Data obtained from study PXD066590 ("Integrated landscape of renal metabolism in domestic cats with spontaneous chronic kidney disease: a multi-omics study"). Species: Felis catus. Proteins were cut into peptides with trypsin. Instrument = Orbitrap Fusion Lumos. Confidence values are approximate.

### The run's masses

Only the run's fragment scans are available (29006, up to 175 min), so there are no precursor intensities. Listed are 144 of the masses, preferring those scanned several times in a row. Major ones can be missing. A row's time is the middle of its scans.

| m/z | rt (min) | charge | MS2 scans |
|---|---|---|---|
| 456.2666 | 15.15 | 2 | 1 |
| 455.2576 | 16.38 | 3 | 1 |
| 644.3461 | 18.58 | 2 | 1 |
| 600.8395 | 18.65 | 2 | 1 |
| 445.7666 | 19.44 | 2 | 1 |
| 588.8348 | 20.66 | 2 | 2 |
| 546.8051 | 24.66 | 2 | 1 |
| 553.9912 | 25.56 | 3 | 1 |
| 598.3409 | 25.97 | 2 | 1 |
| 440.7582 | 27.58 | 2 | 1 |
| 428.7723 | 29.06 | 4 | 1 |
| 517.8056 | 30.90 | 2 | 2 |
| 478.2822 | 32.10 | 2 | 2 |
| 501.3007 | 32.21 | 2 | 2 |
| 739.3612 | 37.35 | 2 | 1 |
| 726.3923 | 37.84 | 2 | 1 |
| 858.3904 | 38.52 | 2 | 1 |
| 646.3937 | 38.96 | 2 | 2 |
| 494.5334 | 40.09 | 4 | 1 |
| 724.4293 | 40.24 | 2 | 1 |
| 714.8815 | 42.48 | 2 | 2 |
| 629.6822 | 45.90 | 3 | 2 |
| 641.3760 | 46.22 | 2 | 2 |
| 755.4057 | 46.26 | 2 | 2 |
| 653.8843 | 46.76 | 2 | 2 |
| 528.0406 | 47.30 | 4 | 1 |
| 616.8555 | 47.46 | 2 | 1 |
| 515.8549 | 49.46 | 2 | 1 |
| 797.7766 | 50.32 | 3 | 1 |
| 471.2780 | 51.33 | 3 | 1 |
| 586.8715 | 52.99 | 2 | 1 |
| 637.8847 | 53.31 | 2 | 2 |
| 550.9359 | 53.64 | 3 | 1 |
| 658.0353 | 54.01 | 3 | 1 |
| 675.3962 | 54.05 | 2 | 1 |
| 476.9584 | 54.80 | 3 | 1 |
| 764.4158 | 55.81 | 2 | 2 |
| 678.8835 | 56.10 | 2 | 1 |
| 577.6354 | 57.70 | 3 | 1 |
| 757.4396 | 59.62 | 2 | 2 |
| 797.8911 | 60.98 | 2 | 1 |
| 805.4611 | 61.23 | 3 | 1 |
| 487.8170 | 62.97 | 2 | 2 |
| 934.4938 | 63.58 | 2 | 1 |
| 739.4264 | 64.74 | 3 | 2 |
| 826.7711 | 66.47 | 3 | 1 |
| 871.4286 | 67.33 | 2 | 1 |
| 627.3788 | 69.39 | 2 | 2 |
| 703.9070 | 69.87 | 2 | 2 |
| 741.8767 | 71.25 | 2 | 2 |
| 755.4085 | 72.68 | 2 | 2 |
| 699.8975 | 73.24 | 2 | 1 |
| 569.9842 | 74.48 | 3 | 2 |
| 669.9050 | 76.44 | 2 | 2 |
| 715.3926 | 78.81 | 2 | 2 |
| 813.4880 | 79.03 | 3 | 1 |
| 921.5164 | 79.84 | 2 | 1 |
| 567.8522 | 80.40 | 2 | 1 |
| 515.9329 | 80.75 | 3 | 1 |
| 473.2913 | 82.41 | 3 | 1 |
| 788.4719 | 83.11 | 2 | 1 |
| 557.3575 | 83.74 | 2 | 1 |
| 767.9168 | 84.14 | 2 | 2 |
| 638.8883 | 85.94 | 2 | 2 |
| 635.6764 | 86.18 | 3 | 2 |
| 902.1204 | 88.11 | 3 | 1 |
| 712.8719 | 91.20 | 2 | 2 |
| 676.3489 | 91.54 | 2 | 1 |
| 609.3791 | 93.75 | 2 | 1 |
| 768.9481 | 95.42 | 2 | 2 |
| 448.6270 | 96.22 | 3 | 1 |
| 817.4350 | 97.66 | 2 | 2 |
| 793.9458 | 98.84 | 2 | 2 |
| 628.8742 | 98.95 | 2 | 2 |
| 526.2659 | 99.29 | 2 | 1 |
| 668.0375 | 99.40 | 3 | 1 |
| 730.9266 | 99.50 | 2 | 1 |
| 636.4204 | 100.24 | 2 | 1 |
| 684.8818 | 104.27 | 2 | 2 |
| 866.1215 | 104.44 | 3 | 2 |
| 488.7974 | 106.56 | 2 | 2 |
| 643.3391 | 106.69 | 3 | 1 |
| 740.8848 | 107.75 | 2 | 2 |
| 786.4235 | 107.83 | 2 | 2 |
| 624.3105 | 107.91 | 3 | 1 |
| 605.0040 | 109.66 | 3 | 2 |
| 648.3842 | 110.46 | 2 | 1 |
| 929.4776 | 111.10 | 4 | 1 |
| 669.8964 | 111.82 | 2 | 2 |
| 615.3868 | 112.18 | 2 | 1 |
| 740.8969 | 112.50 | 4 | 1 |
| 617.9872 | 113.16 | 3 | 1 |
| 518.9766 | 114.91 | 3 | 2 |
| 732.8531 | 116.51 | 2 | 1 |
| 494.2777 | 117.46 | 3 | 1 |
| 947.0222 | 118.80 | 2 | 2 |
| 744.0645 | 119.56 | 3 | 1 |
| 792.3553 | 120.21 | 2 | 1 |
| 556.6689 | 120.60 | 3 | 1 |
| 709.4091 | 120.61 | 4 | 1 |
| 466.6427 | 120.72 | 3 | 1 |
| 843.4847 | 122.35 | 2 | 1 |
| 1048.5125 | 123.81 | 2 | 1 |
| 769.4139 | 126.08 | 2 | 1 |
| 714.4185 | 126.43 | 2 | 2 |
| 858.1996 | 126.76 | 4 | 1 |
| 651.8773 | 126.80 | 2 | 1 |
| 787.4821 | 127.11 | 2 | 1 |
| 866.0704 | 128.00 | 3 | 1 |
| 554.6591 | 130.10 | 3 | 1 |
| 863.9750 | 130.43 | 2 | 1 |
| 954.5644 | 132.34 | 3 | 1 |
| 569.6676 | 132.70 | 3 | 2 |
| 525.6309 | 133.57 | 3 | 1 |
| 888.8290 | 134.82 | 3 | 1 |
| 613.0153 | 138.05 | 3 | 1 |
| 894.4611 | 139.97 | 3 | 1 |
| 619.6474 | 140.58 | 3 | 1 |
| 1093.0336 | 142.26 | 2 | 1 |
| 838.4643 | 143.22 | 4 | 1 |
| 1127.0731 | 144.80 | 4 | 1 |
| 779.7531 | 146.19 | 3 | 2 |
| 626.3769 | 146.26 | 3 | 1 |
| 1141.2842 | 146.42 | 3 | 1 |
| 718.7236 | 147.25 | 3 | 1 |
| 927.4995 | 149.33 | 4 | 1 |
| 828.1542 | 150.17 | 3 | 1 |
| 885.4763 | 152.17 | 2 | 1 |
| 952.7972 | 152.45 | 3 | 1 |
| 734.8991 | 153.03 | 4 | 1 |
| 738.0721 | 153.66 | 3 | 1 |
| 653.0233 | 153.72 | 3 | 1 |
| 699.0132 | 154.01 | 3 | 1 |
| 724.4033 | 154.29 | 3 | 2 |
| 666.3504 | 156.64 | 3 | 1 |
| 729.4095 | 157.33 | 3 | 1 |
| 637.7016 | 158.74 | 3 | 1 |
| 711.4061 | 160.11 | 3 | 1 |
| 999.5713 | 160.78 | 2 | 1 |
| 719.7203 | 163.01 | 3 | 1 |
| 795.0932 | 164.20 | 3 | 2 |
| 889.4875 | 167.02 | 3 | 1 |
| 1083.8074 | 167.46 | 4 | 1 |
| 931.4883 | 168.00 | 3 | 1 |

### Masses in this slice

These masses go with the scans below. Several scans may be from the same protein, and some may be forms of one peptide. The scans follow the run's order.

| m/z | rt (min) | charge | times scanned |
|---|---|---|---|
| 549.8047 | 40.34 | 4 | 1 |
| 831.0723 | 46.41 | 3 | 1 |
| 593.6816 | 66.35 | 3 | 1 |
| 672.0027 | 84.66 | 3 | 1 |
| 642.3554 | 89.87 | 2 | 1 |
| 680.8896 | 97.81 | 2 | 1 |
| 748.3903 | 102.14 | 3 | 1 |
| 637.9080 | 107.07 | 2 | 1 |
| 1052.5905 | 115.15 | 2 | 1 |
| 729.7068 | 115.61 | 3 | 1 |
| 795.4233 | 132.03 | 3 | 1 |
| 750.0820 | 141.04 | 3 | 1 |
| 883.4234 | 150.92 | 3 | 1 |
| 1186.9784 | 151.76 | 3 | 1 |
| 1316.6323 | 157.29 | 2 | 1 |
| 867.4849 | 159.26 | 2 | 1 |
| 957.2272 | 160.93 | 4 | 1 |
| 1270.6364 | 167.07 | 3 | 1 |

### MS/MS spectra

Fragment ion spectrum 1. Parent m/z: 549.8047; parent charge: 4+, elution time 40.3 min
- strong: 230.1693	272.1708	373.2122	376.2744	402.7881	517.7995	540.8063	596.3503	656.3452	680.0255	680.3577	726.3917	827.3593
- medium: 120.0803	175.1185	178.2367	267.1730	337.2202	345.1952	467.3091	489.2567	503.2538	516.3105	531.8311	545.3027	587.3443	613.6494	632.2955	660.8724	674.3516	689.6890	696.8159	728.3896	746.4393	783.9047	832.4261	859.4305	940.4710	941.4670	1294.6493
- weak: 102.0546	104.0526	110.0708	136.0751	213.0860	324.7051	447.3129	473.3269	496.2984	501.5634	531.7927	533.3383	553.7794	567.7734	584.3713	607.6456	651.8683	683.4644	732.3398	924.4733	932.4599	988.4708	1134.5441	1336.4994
Peak assignments: y(1) +K[+229.1629] (376.27), y(3)++ +AK[+229.1629] (402.79), y(4)++ +E (467.31), y(5)++ +E (531.83), y(6)++ +E (596.35), y(7)++ +E (660.87), y(8)++ +M (726.39), y(9)++ +D (783.90), y(10)++ +P (832.43), b(2) +[+229.1629]-FR (533.34), b(2)++ (267.17), b(4)++ +PD (373.21), b(6)++ +ME (503.25), b(7) +E (1134.54), b(7)++ (567.77), b(8)++ +E (632.30), b(9)++ +E (696.82), b(10)++ +A (732.34), b(11)+++ +K[+229.1629] (607.65), y(6)-H2O++ (587.34), y(7)-H2O++ (651.87), b(2)-NH3 (516.31), b(4)-NH3 (728.39), b(5)-NH3 (859.43), b(6)-NH3 (988.47), p-H2O++++ (545.30), PD internal (213.09), imm. E (102.05), imm. M (104.05), imm. F (120.08), intact tag (230.17)
Peptide candidates:
* [+229.1629]-FRPDMEEEEAK[+229.1629]K[+229.1629]: 0.99
From: Proteasome subunit beta (PSMB7, A0ABI7Z326)

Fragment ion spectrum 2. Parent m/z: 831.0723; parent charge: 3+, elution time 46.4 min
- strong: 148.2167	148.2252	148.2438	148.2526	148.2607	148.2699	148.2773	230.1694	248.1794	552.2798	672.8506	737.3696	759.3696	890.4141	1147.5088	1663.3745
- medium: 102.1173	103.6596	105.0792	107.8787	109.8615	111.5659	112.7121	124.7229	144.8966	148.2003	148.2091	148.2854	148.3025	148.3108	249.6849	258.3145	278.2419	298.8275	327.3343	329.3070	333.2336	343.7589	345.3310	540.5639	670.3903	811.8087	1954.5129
Peak assignments: y(6) (759.37), y(7) +M (890.41), y(9) +EQ (1147.51), b(8)++ (552.28), b(10)++ +LQ (672.85), b(11)++ +E (737.37), intact tag (230.17)
Peptide candidates:
* [+229.1629]-RLDGESSELQEQMAEQQQR: 0.90
From: Myosin heavy chain 14 (MYH14, A0ABI8A7B1)

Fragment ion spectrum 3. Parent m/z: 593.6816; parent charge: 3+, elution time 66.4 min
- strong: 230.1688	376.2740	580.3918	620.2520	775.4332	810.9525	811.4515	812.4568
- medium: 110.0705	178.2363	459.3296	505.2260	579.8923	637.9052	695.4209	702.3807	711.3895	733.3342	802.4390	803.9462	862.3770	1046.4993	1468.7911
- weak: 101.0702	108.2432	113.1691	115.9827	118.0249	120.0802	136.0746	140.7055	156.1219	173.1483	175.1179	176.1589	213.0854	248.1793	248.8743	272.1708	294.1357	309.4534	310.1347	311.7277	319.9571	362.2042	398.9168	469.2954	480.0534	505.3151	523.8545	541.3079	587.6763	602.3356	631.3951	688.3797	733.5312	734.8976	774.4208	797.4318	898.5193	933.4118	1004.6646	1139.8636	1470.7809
Peak assignments: y(1) +K[+229.1629] (376.27), y(2) +K[+229.1629] (733.53), y(4)++ +AL (459.33), y(5)++ +E (523.85), y(6)++ +L (580.39), y(7)++ +D (637.91), y(8)++ +D (695.42), b(2) +[+229.1629]-C[+57.0215]D (505.23), b(3) +D (620.25), b(4) +L (733.33), b(5) +E (862.38), b(6) +A (933.41), b(7) +L (1046.50), b(8)++ +K[+229.1629] (702.38), a(1) (362.20), p-H2O+++ (587.68), intact tag (230.17)
Peptide candidates:
* [+229.1629]-C[+57.0215]DDLEALK[+229.1629]K[+229.1629]: 0.99
From: Integrin beta-1 (ITGB1, P53713)

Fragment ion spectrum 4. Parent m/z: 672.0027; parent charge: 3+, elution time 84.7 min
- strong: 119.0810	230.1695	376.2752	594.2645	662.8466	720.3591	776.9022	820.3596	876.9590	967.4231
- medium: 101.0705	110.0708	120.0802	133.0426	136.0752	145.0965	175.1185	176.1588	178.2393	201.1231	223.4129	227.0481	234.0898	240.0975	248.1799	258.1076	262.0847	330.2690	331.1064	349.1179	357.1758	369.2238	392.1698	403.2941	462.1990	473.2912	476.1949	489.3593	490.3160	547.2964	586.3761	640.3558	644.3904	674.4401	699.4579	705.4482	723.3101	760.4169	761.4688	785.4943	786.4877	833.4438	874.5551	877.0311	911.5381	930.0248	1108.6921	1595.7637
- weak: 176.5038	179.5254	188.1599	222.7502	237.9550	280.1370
Peak assignments: y(1) +R (175.12), y(3) +GC[+57.0215] (392.17), y(5) +TT (594.26), y(6) +E (723.31), y(7) +P (820.36), y(8) +F (967.42), y(9)++ +K[+229.1629] (662.85), y(10)++ +D (720.36), y(11)++ +L (776.90), y(12)++ +L (833.44), y(13)++ +S (876.96), b(2) +TC[+57.0215] (262.08), b(3) +S (349.12), b(4) +L (462.20), y(4)-NH3 (476.19), b(3)-H2O (331.11), a(2) (234.09), SL internal (201.12), DK[+229.1629] internal (473.29), LDK[+229.1629] internal (586.38), LLDK[+229.1629] internal (699.46), imm. F (120.08), imm. C(cam) (133.04), intact tag (230.17)
Peptide candidates:
* TC[+57.0215]SLLDK[+229.1629]FPETTGC[+57.0215]R: 0.99
From: Aspartate beta-hydroxylase (ASPH, A0ABI7WJA8)

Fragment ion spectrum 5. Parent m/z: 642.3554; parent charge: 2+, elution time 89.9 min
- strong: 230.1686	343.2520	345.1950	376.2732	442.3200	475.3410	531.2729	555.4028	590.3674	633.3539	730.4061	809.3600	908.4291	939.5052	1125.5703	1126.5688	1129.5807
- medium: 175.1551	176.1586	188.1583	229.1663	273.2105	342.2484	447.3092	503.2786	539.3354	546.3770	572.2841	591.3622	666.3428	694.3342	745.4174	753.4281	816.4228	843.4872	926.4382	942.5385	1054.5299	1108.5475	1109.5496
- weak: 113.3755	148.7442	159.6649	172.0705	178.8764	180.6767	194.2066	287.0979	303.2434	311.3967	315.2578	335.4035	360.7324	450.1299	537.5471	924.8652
Peak assignments: no assignments
Peptide candidates: no reliable match

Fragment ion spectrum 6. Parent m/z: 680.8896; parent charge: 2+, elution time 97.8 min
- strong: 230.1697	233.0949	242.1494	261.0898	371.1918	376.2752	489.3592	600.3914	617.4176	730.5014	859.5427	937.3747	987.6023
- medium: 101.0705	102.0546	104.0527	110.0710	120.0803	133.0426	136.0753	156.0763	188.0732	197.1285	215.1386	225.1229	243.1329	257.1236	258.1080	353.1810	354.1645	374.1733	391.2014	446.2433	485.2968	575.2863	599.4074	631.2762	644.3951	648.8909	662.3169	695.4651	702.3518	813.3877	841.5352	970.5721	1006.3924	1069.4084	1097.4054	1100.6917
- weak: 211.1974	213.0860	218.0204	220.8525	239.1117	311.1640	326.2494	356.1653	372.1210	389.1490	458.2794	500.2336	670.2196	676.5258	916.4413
Peak assignments: y(1) +K[+229.1629] (376.28), y(2) +L (489.36), y(3) +Q (617.42), y(4) +I (730.50), y(5) +E (859.54), y(6) +Q (987.60), y(7) +I (1100.69), b(2) +ME (261.09), b(3) +I (374.17), b(5) +QE (631.28), y(3)-H2O (599.41), y(3)-NH3 (600.39), y(5)-H2O (841.54), y(6)-NH3 (970.57), y(6)-H2O++ (485.30), b(3)-H2O (356.17), a(2) (233.09), EI-CO internal (215.14), EI-H2O internal (225.12), IQ internal (242.15), EI internal (243.13), QE internal (258.11), EIQ-H2O internal (353.18), EIQ internal (371.19), EIQE internal (500.23), imm. Q (101.07), imm. E (102.05), imm. M (104.05), intact tag (230.17)
Peptide candidates:
* MEIQEIQLK[+229.1629]: 0.50
* MELQEIQLK[+229.1629]: 0.50
From: Tropomyosin 1 (TPM1, A0ABI7YX75)

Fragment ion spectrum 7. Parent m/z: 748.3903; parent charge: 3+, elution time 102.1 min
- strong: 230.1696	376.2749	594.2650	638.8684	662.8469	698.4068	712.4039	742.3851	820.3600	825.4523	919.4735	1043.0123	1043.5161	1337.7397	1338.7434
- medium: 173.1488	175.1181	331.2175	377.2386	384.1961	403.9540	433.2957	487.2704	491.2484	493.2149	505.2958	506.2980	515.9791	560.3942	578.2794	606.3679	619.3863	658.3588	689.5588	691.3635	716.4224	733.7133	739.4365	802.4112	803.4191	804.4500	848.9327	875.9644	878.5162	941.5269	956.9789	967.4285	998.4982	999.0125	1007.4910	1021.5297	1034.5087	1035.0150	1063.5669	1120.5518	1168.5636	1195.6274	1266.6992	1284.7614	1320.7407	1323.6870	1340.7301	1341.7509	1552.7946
Compared with scan 4, this peptide measures about 229.16 Da heavier. Shared peaks include scan 4's y(1), y(5), y(7), y(8) and y(9)++. Shifted by that mass: that scan's b(2) to 491.25, b(3) to 578.28, b(4) to 691.36.
Peak assignments: y(1) +R (175.12), y(4) +TGC[+57.0215] (493.21), y(5) +T (594.27), y(7) +PE (820.36), y(8) +F (967.43), y(9)++ +K[+229.1629] (662.85), y(11) +LD (1552.79), y(14)++ +C[+57.0215]SL (956.98), b(1) +[+229.1629]-T (331.22), b(2) +C[+57.0215] (491.25), b(3) +S (578.28), b(4) +L (691.36), b(5) +L (804.45), b(6) +D (919.47), b(7)++ +K[+229.1629] (638.87), b(8)++ +F (712.40), b(10)++ +PE (825.45), b(14)++ (1035.02), p-H2O+++ (742.39), intact tag (230.17)
Peptide candidates:
* [+229.1629]-TC[+57.0215]SLLDK[+229.1629]FPETTGC[+57.0215]R: 0.99
From: Aspartate beta-hydroxylase (ASPH, A0ABI7WJA8)

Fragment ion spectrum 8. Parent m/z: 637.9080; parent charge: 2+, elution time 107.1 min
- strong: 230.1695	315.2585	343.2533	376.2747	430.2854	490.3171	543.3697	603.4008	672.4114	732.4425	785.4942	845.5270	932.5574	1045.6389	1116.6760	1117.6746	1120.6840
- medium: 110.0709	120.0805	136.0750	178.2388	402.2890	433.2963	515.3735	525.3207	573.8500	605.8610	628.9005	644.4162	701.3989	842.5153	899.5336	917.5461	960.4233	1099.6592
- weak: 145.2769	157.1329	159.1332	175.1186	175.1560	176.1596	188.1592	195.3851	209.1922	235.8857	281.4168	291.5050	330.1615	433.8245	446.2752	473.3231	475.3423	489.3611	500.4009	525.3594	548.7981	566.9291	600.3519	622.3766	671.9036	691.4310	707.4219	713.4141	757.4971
Peak assignments: y(1) +K[+229.1629] (376.27), y(2) +G (433.30), y(3) +G (490.32), y(4) +L (603.40), y(5) +E (732.44), y(6) +L (845.53), y(7) +S (932.56), b(1) +[+229.1629]-L (343.25), b(2) +S (430.29), b(3) +L (543.37), b(4) +E (672.41), b(5) +L (785.49), b(6) +G (842.52), b(7) +G (899.53), b(3)-H2O (525.36), a(1) (315.26), a(2) (402.29), a(3) (515.37), a(4) (644.42), a(5) (757.50), p-H2O++ (628.90), intact tag (230.17)
Peptide candidates:
* [+229.1629]-LSLELGGK[+229.1629]: 0.99
From: Aldehyde dehydrogenase domain-containing protein (ALDH8A1, A0ABI7X8L8)

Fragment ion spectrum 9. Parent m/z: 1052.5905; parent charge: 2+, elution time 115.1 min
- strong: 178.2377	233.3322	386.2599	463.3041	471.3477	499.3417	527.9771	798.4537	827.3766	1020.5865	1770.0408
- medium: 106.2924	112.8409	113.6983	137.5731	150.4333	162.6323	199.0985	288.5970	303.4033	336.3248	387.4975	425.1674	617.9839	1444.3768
Peak assignments: y(2) +SK[+229.1629] (463.30), b(2) +[+229.1629]-VG (386.26), b(3) +I (499.34), b(6) +PSD (798.45), a(3) (471.35), p-CH4SO++ (1020.59)
Peptide candidates:
* [+229.1629]-VGIPSDPSASM[+15.9949]GALISK[+229.1629]: 0.90
From: Aldehyde dehydrogenase domain-containing protein (ALDH8A1, A0ABI7X8L8)

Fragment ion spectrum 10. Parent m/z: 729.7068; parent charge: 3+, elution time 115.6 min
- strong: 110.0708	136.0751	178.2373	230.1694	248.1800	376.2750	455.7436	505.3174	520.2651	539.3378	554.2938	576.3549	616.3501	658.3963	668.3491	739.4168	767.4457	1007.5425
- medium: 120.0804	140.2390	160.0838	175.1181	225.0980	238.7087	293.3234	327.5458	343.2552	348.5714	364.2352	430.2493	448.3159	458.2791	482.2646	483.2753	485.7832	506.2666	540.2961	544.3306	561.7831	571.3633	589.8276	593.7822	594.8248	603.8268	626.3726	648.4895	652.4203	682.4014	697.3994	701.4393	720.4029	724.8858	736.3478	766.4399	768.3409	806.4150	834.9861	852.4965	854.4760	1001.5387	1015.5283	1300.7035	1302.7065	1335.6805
Peak assignments: y(1) +K[+229.1629] (376.28), y(2) +Y (539.34), y(3) +I (652.42), y(4) +D (767.45), y(5) +S (854.48), y(6) +F (1001.54), b(2) +[+229.1629]-DL (458.28), b(3) +I (571.36), b(4) +S (658.40), b(6)++ +HD (455.74), b(7)++ +E (520.27), b(8)++ +M[+15.9949] (593.78), b(11)++ +FSD (768.34), imm. H (110.07), imm. F (120.08), imm. Y (136.08), intact tag (230.17)
Peptide candidates:
* [+229.1629]-DLISHDEM[+15.9949]FSDIYK[+229.1629]: 0.98
From: Translationally-controlled tumor protein (TPT1, A0ABI7ZQR2)
Probable second peptide in the scan: [+229.1629]-RFGFPEGSVELYAEK[+229.1629], 3+, precursor 729.73. Ions: y(2) (505.32), y(3) (576.35), y(4) (739.42), y(5) (852.50), b(10) (1335.68)

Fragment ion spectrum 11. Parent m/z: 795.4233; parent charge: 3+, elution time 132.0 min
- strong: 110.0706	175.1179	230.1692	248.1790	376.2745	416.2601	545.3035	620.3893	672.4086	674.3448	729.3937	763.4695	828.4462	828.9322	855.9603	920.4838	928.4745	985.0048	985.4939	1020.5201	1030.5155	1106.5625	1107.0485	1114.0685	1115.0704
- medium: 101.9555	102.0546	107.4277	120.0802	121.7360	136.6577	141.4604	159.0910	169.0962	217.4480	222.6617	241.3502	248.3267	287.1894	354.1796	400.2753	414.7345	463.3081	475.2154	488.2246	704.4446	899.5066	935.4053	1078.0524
Peak assignments: y(1) +R (175.12), y(4) +AVA (416.26), y(5) +E (545.30), y(6) +E (674.34), y(9) +QLD (1030.52), y(15)++ (828.45), y(17)++ +AE (928.47), b(1) +[+229.1629]-G (287.19), b(2) +L (400.28), b(5) +EAE (729.39), b(7) +VA (899.51), b(14)++ (855.96), b(15)++ +E (920.48), b(16)++ +E (985.00), b(17)++ +A (1020.52), imm. E (102.05), intact tag (230.17)
Peptide candidates:
* [+229.1629]-GLEAEVAGLREQLDEEAVAR: 0.99
From: Myosin heavy chain 14 (MYH14, A0ABI8A7B1)

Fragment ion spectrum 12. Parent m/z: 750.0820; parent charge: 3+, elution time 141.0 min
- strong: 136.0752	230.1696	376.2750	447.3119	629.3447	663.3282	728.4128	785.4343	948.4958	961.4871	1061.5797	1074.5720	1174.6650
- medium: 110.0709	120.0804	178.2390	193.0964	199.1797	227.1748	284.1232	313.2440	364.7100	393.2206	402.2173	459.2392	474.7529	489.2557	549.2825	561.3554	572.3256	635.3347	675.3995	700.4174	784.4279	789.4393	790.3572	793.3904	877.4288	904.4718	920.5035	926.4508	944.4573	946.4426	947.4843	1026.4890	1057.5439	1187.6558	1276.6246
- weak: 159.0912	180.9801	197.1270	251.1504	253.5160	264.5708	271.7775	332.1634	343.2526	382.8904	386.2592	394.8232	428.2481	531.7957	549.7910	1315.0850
Peak assignments: y(1) +K[+229.1629] (376.28), y(2) +A (447.31), y(3) +N (561.36), y(4) +N (675.40), y(5) +N (789.44), y(6) +D (904.47), y(7) +G (961.49), y(8) +I (1074.57), y(9) +L (1187.66), b(2) +[+229.1629]-ND (459.24), b(3) +L (572.33), b(4) +G (629.34), b(5) +V (728.41), b(6) +G (785.43), b(7) +Y (948.50), b(8) +L (1061.58), b(9) +L (1174.67), y(7)-NH3 (944.46), y(8)-NH3 (1057.54), a(5) (700.42), a(7) (920.50), LL-CO internal (199.18), LL internal (227.17), imm. Y (136.08), intact tag (230.17)
Peptide candidates:
* [+229.1629]-NDLGVGYLLIGDNNNAK[+229.1629]: 0.99
From: Aspartate beta-hydroxylase (ASPH, A0ABI7WJA8)
Probable second peptide in the scan: [+229.1629]-DGFNPADVEAGLYGSHLHVWDWQR, 4+, precursor 750.37. Ions: b(2) (402.22), y(3) (489.26), b(3) (549.28), b(4) (663.33), y(5) (790.36), b(7) (946.44), y(7) (1026.49), y(9) (1276.62)

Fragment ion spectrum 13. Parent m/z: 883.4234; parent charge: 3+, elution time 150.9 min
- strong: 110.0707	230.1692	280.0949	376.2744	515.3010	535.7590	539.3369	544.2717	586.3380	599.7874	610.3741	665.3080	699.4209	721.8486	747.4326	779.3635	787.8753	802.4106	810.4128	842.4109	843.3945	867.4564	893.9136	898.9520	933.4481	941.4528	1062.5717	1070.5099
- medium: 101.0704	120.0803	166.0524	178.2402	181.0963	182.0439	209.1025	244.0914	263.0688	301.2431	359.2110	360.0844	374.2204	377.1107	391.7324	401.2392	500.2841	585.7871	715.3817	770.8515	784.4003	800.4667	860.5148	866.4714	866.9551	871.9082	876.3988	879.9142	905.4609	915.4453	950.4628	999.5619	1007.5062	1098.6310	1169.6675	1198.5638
Peak assignments: y(1) +M[+15.9949] (166.05), y(2) +N (280.09), b(1) +[+229.1629]-E (359.21), b(4) +ENL (715.38), b(5) +S (802.41), b(6) +M (933.45), b(7) +H (1070.51), b(7)++ (535.76), b(8) +Q (1198.56), b(8)++ (599.79), b(9)++ +M (665.31), b(10)++ +L (721.85), b(11)++ +D (779.36), b(12)++ +Q (843.39), b(13)++ +T (893.91), b(14)++ +L (950.46), y(2)-NH3 (263.07), y(3)-NH3 (377.11), b(5)-H2O (784.40), b(6)-H2O (915.45), b(11)-NH3++ (770.85), b(14)-H2O++ (941.45), a(6) (905.46), EN internal (244.09), imm. Q (101.07), imm. H (110.07), intact tag (230.17)
Peptide candidates:
* [+229.1629]-EENLSMHQMLDQTLLELNNM[+15.9949]: 0.99
From: Tropomyosin 1 (TPM1, A0ABI7YX75)

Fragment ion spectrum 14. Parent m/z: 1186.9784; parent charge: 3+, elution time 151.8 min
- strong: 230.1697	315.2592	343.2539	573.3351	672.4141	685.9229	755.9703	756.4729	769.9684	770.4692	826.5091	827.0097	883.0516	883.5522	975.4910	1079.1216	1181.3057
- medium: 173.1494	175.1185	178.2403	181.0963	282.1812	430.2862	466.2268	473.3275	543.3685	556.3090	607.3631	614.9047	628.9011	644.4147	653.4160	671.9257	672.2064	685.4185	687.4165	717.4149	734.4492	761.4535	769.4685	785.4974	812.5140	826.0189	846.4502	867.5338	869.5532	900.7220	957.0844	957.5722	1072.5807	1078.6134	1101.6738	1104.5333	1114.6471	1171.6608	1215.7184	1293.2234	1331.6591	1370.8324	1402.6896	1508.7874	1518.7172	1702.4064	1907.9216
Peak assignments: no assignments
Peptide candidates: no confident match

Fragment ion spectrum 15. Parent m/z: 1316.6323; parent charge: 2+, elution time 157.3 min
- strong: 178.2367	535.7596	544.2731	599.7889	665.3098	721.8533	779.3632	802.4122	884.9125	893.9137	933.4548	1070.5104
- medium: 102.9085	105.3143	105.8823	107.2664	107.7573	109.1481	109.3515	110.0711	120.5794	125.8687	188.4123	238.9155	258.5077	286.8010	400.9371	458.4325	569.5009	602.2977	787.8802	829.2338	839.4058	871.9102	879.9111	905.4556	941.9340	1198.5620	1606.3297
Against scan 13, the neutral mass is about 16.00 Da lighter. Shared peaks include that scan's b(5), b(6), b(7), b(8), b(10)++, b(11)++ and b(13)++.
Peak assignments: b(3) +[+229.1629]-EEN (602.30), b(5) +LS (802.41), b(6) +M (933.45), b(7) +H (1070.51), b(8) +Q (1198.56), b(10)++ +ML (721.85), b(11)++ +D (779.36), b(13)++ +QT (893.91), b(13)-H2O++ (884.91), b(14)-NH3++ (941.93), a(6) (905.46), imm. H (110.07)
Peptide candidates:
* [+229.1629]-EENLSMHQMLDQTLLELNNM: 0.90
From: Tropomyosin 1 (TPM1, A0ABI7YX75)

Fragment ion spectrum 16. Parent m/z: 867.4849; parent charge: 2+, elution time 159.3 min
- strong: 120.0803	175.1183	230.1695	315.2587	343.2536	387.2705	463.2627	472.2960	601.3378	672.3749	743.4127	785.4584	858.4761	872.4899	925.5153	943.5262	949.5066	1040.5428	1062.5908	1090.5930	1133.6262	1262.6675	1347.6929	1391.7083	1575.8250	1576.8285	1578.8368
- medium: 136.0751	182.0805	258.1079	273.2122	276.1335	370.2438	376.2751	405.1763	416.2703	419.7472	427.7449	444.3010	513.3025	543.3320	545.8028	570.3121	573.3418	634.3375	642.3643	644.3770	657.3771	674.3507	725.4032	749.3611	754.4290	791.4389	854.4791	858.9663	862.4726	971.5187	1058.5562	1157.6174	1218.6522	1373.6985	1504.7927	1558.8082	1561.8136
Peak assignments: y(1) +R (175.12), y(3) +LV (387.27), y(5) +QE (644.38), y(6) +F (791.44), y(7) +A (862.47), y(8) +S (949.51), y(9) +L (1062.59), y(10) +A (1133.63), y(11) +E (1262.67), y(12) +E (1391.71), b(1) +[+229.1629]-I (343.25), b(2) +E (472.30), b(3) +E (601.34), b(4) +A (672.37), b(5) +L (785.46), b(6) +S (872.49), b(7) +A (943.53), b(8) +F (1090.59), b(9) +Q (1218.65), b(10) +E (1347.69), y(3)-NH3 (370.24), y(12)-H2O (1373.70), b(6)-H2O (854.48), b(7)-H2O (925.52), a(1) (315.26), a(2) (444.30), a(3) (573.34), p-H2O++ (858.48), p-NH3++ (858.97), QE internal (258.11), FQ internal (276.13), FQE internal (405.18), imm. F (120.08), intact tag (230.17)
Peptide candidates:
* [+229.1629]-IEEALSAFQELVR: 0.99
From: Aspartate beta-hydroxylase (ASPH, A0ABI7WJA8)

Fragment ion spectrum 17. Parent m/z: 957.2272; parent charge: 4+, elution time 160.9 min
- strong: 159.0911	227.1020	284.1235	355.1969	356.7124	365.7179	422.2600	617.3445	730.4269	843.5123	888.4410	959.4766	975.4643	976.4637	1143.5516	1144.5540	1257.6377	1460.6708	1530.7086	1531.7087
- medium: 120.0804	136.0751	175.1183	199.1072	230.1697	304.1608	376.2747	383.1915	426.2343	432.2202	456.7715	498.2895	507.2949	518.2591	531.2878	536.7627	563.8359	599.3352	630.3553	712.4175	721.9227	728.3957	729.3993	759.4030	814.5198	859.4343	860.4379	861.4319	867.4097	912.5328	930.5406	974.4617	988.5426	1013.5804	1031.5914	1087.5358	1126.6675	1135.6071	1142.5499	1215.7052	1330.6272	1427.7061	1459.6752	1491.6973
Peak assignments: y(1) +R (175.12), y(2) +E (304.16), y(3) +Q (432.22), y(4) +V (531.29), y(5) +V (630.36), y(6) +E (759.40), y(7) +E (888.44), y(8) +A (959.48), y(9) +Q (1087.54), y(10) +G (1144.55), y(11) +L (1257.64), y(13) +SM[+15.9949] (1491.70), b(5) (617.34), b(6) +I (730.43), b(7) +L (843.51), b(8) +S (930.54), b(9) +T (1031.59), b(11) +LA (1215.71), y(13)-CH4SO (1427.71), b(4)-H2O (498.29), b(5)-H2O (599.34), b(6)-H2O (712.42), b(8)-H2O (912.53), b(9)-H2O (1013.58), b(10)-H2O (1126.67), imm. F (120.08), intact tag (230.17)
Peptide candidates:
* [+229.1629]-ASGATILSTLANLEGEETFEASM[+15.9949]LGQAEEVVQER: 0.99
From: T-complex protein 1 subunit alpha (TCP1, A0ABI7Z4U7)

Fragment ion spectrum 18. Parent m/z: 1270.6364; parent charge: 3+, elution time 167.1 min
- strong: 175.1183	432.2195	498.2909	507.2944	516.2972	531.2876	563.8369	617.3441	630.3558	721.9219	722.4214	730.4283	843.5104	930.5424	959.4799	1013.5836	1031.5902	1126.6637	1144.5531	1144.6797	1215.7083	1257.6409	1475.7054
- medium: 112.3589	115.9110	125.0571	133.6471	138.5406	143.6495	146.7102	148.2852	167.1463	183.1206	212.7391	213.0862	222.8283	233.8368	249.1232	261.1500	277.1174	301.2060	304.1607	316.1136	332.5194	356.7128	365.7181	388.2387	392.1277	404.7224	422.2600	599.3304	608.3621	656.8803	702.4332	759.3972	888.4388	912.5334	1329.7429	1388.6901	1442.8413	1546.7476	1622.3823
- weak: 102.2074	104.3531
Relative to scan 17, this peptide measures about 15.99 Da lighter. The peaks in common include that scan's y(3), y(4), y(5), y(6), y(7), y(8), y(10) and y(11). Moved by the same mass: scan 17's y(13) to 1475.71.
Peak assignments: y(1) +R (175.12), y(2) +E (304.16), y(3) +Q (432.22), y(4) +V (531.29), y(5) +V (630.36), y(6) +E (759.40), y(7) +E (888.44), y(8) +A (959.48), y(10) +GQ (1144.55), y(11) +L (1257.64), y(12) +M (1388.69), y(13) +S (1475.71), y(14) +A (1546.75), b(1) +[+229.1629]-A (301.21), b(2) +S (388.24), b(4) +GA (516.30), b(5) +T (617.34), b(6) +I (730.43), b(7) +L (843.51), b(8) +S (930.54), b(9) +T (1031.59), b(10) +L (1144.68), b(11) +A (1215.71), b(12) +N (1329.74), b(13) +L (1442.84), b(4)-H2O (498.29), b(5)-H2O (599.33), b(8)-H2O (912.53), b(9)-H2O (1013.58), b(10)-H2O (1126.66), a(6) (702.43), TF internal (249.12), FE internal (277.12), EGE internal (316.11)
Peptide candidates:
* [+229.1629]-ASGATILSTLANLEGEETFEASMLGQAEEVVQER: 0.99
From: T-complex protein 1 subunit alpha (TCP1, A0ABI7Z4U7)

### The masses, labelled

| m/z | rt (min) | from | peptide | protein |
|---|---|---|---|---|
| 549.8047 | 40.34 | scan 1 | [+229.1629]-FRPDMEEEEAK[+229.1629]K[+229.1629] | PSMB7 |
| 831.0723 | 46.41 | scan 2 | [+229.1629]-RLDGESSELQEQMAEQQQR | MYH14 |
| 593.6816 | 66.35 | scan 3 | [+229.1629]-C[+57.0215]DDLEALK[+229.1629]K[+229.1629] | ITGB1 |
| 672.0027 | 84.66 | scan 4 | TC[+57.0215]SLLDK[+229.1629]FPETTGC[+57.0215]R | ASPH |
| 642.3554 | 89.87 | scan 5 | unassigned | - |
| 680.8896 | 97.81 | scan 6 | MEIQEIQLK[+229.1629] (I or L uncertain) | TPM1 |
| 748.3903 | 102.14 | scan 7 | [+229.1629]-TC[+57.0215]SLLDK[+229.1629]FPETTGC[+57.0215]R | ASPH |
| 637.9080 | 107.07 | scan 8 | [+229.1629]-LSLELGGK[+229.1629] | ALDH8A1 |
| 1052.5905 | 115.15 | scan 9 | [+229.1629]-VGIPSDPSASM[+15.9949]GALISK[+229.1629] | ALDH8A1 |
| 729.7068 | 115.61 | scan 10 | [+229.1629]-DLISHDEM[+15.9949]FSDIYK[+229.1629] | TPT1 |
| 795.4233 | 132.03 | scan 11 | [+229.1629]-GLEAEVAGLREQLDEEAVAR | MYH14 |
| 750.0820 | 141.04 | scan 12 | [+229.1629]-NDLGVGYLLIGDNNNAK[+229.1629] | ASPH |
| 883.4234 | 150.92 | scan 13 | [+229.1629]-EENLSMHQMLDQTLLELNNM[+15.9949] | TPM1 |
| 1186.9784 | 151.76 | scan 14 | unassigned | - |
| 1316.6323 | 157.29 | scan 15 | [+229.1629]-EENLSMHQMLDQTLLELNNM | TPM1 |
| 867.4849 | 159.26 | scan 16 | [+229.1629]-IEEALSAFQELVR | ASPH |
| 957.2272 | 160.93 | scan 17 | [+229.1629]-ASGATILSTLANLEGEETFEASM[+15.9949]LGQAEEVVQER | TCP1 |
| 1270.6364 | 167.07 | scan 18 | [+229.1629]-ASGATILSTLANLEGEETFEASMLGQAEEVVQER | TCP1 |

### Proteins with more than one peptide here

- Scans 2 and 11: 2 peptides of Myosin heavy chain 14 (MYH14, A0ABI8A7B1). These scans cover residues 1027-1045 and 1308-1327 of its 1949 residues.
- Scans 4, 7, 12 and 16: 3 peptides of Aspartate beta-hydroxylase (ASPH, A0ABI7WJA8). These scans cover residues 377-389, 478-494 and 667-681 of its 778 residues.
- Scans 6, 13 and 15: 2 peptides of Tropomyosin 1 (TPM1, A0ABI7YX75). These scans cover residues 183-191 and 307-326 of its 326 residues.
- Scans 8 and 9: 2 peptides of Aldehyde dehydrogenase domain-containing protein (ALDH8A1, A0ABI7X8L8). These scans cover residues 281-288 and 347-363 of its 518 residues.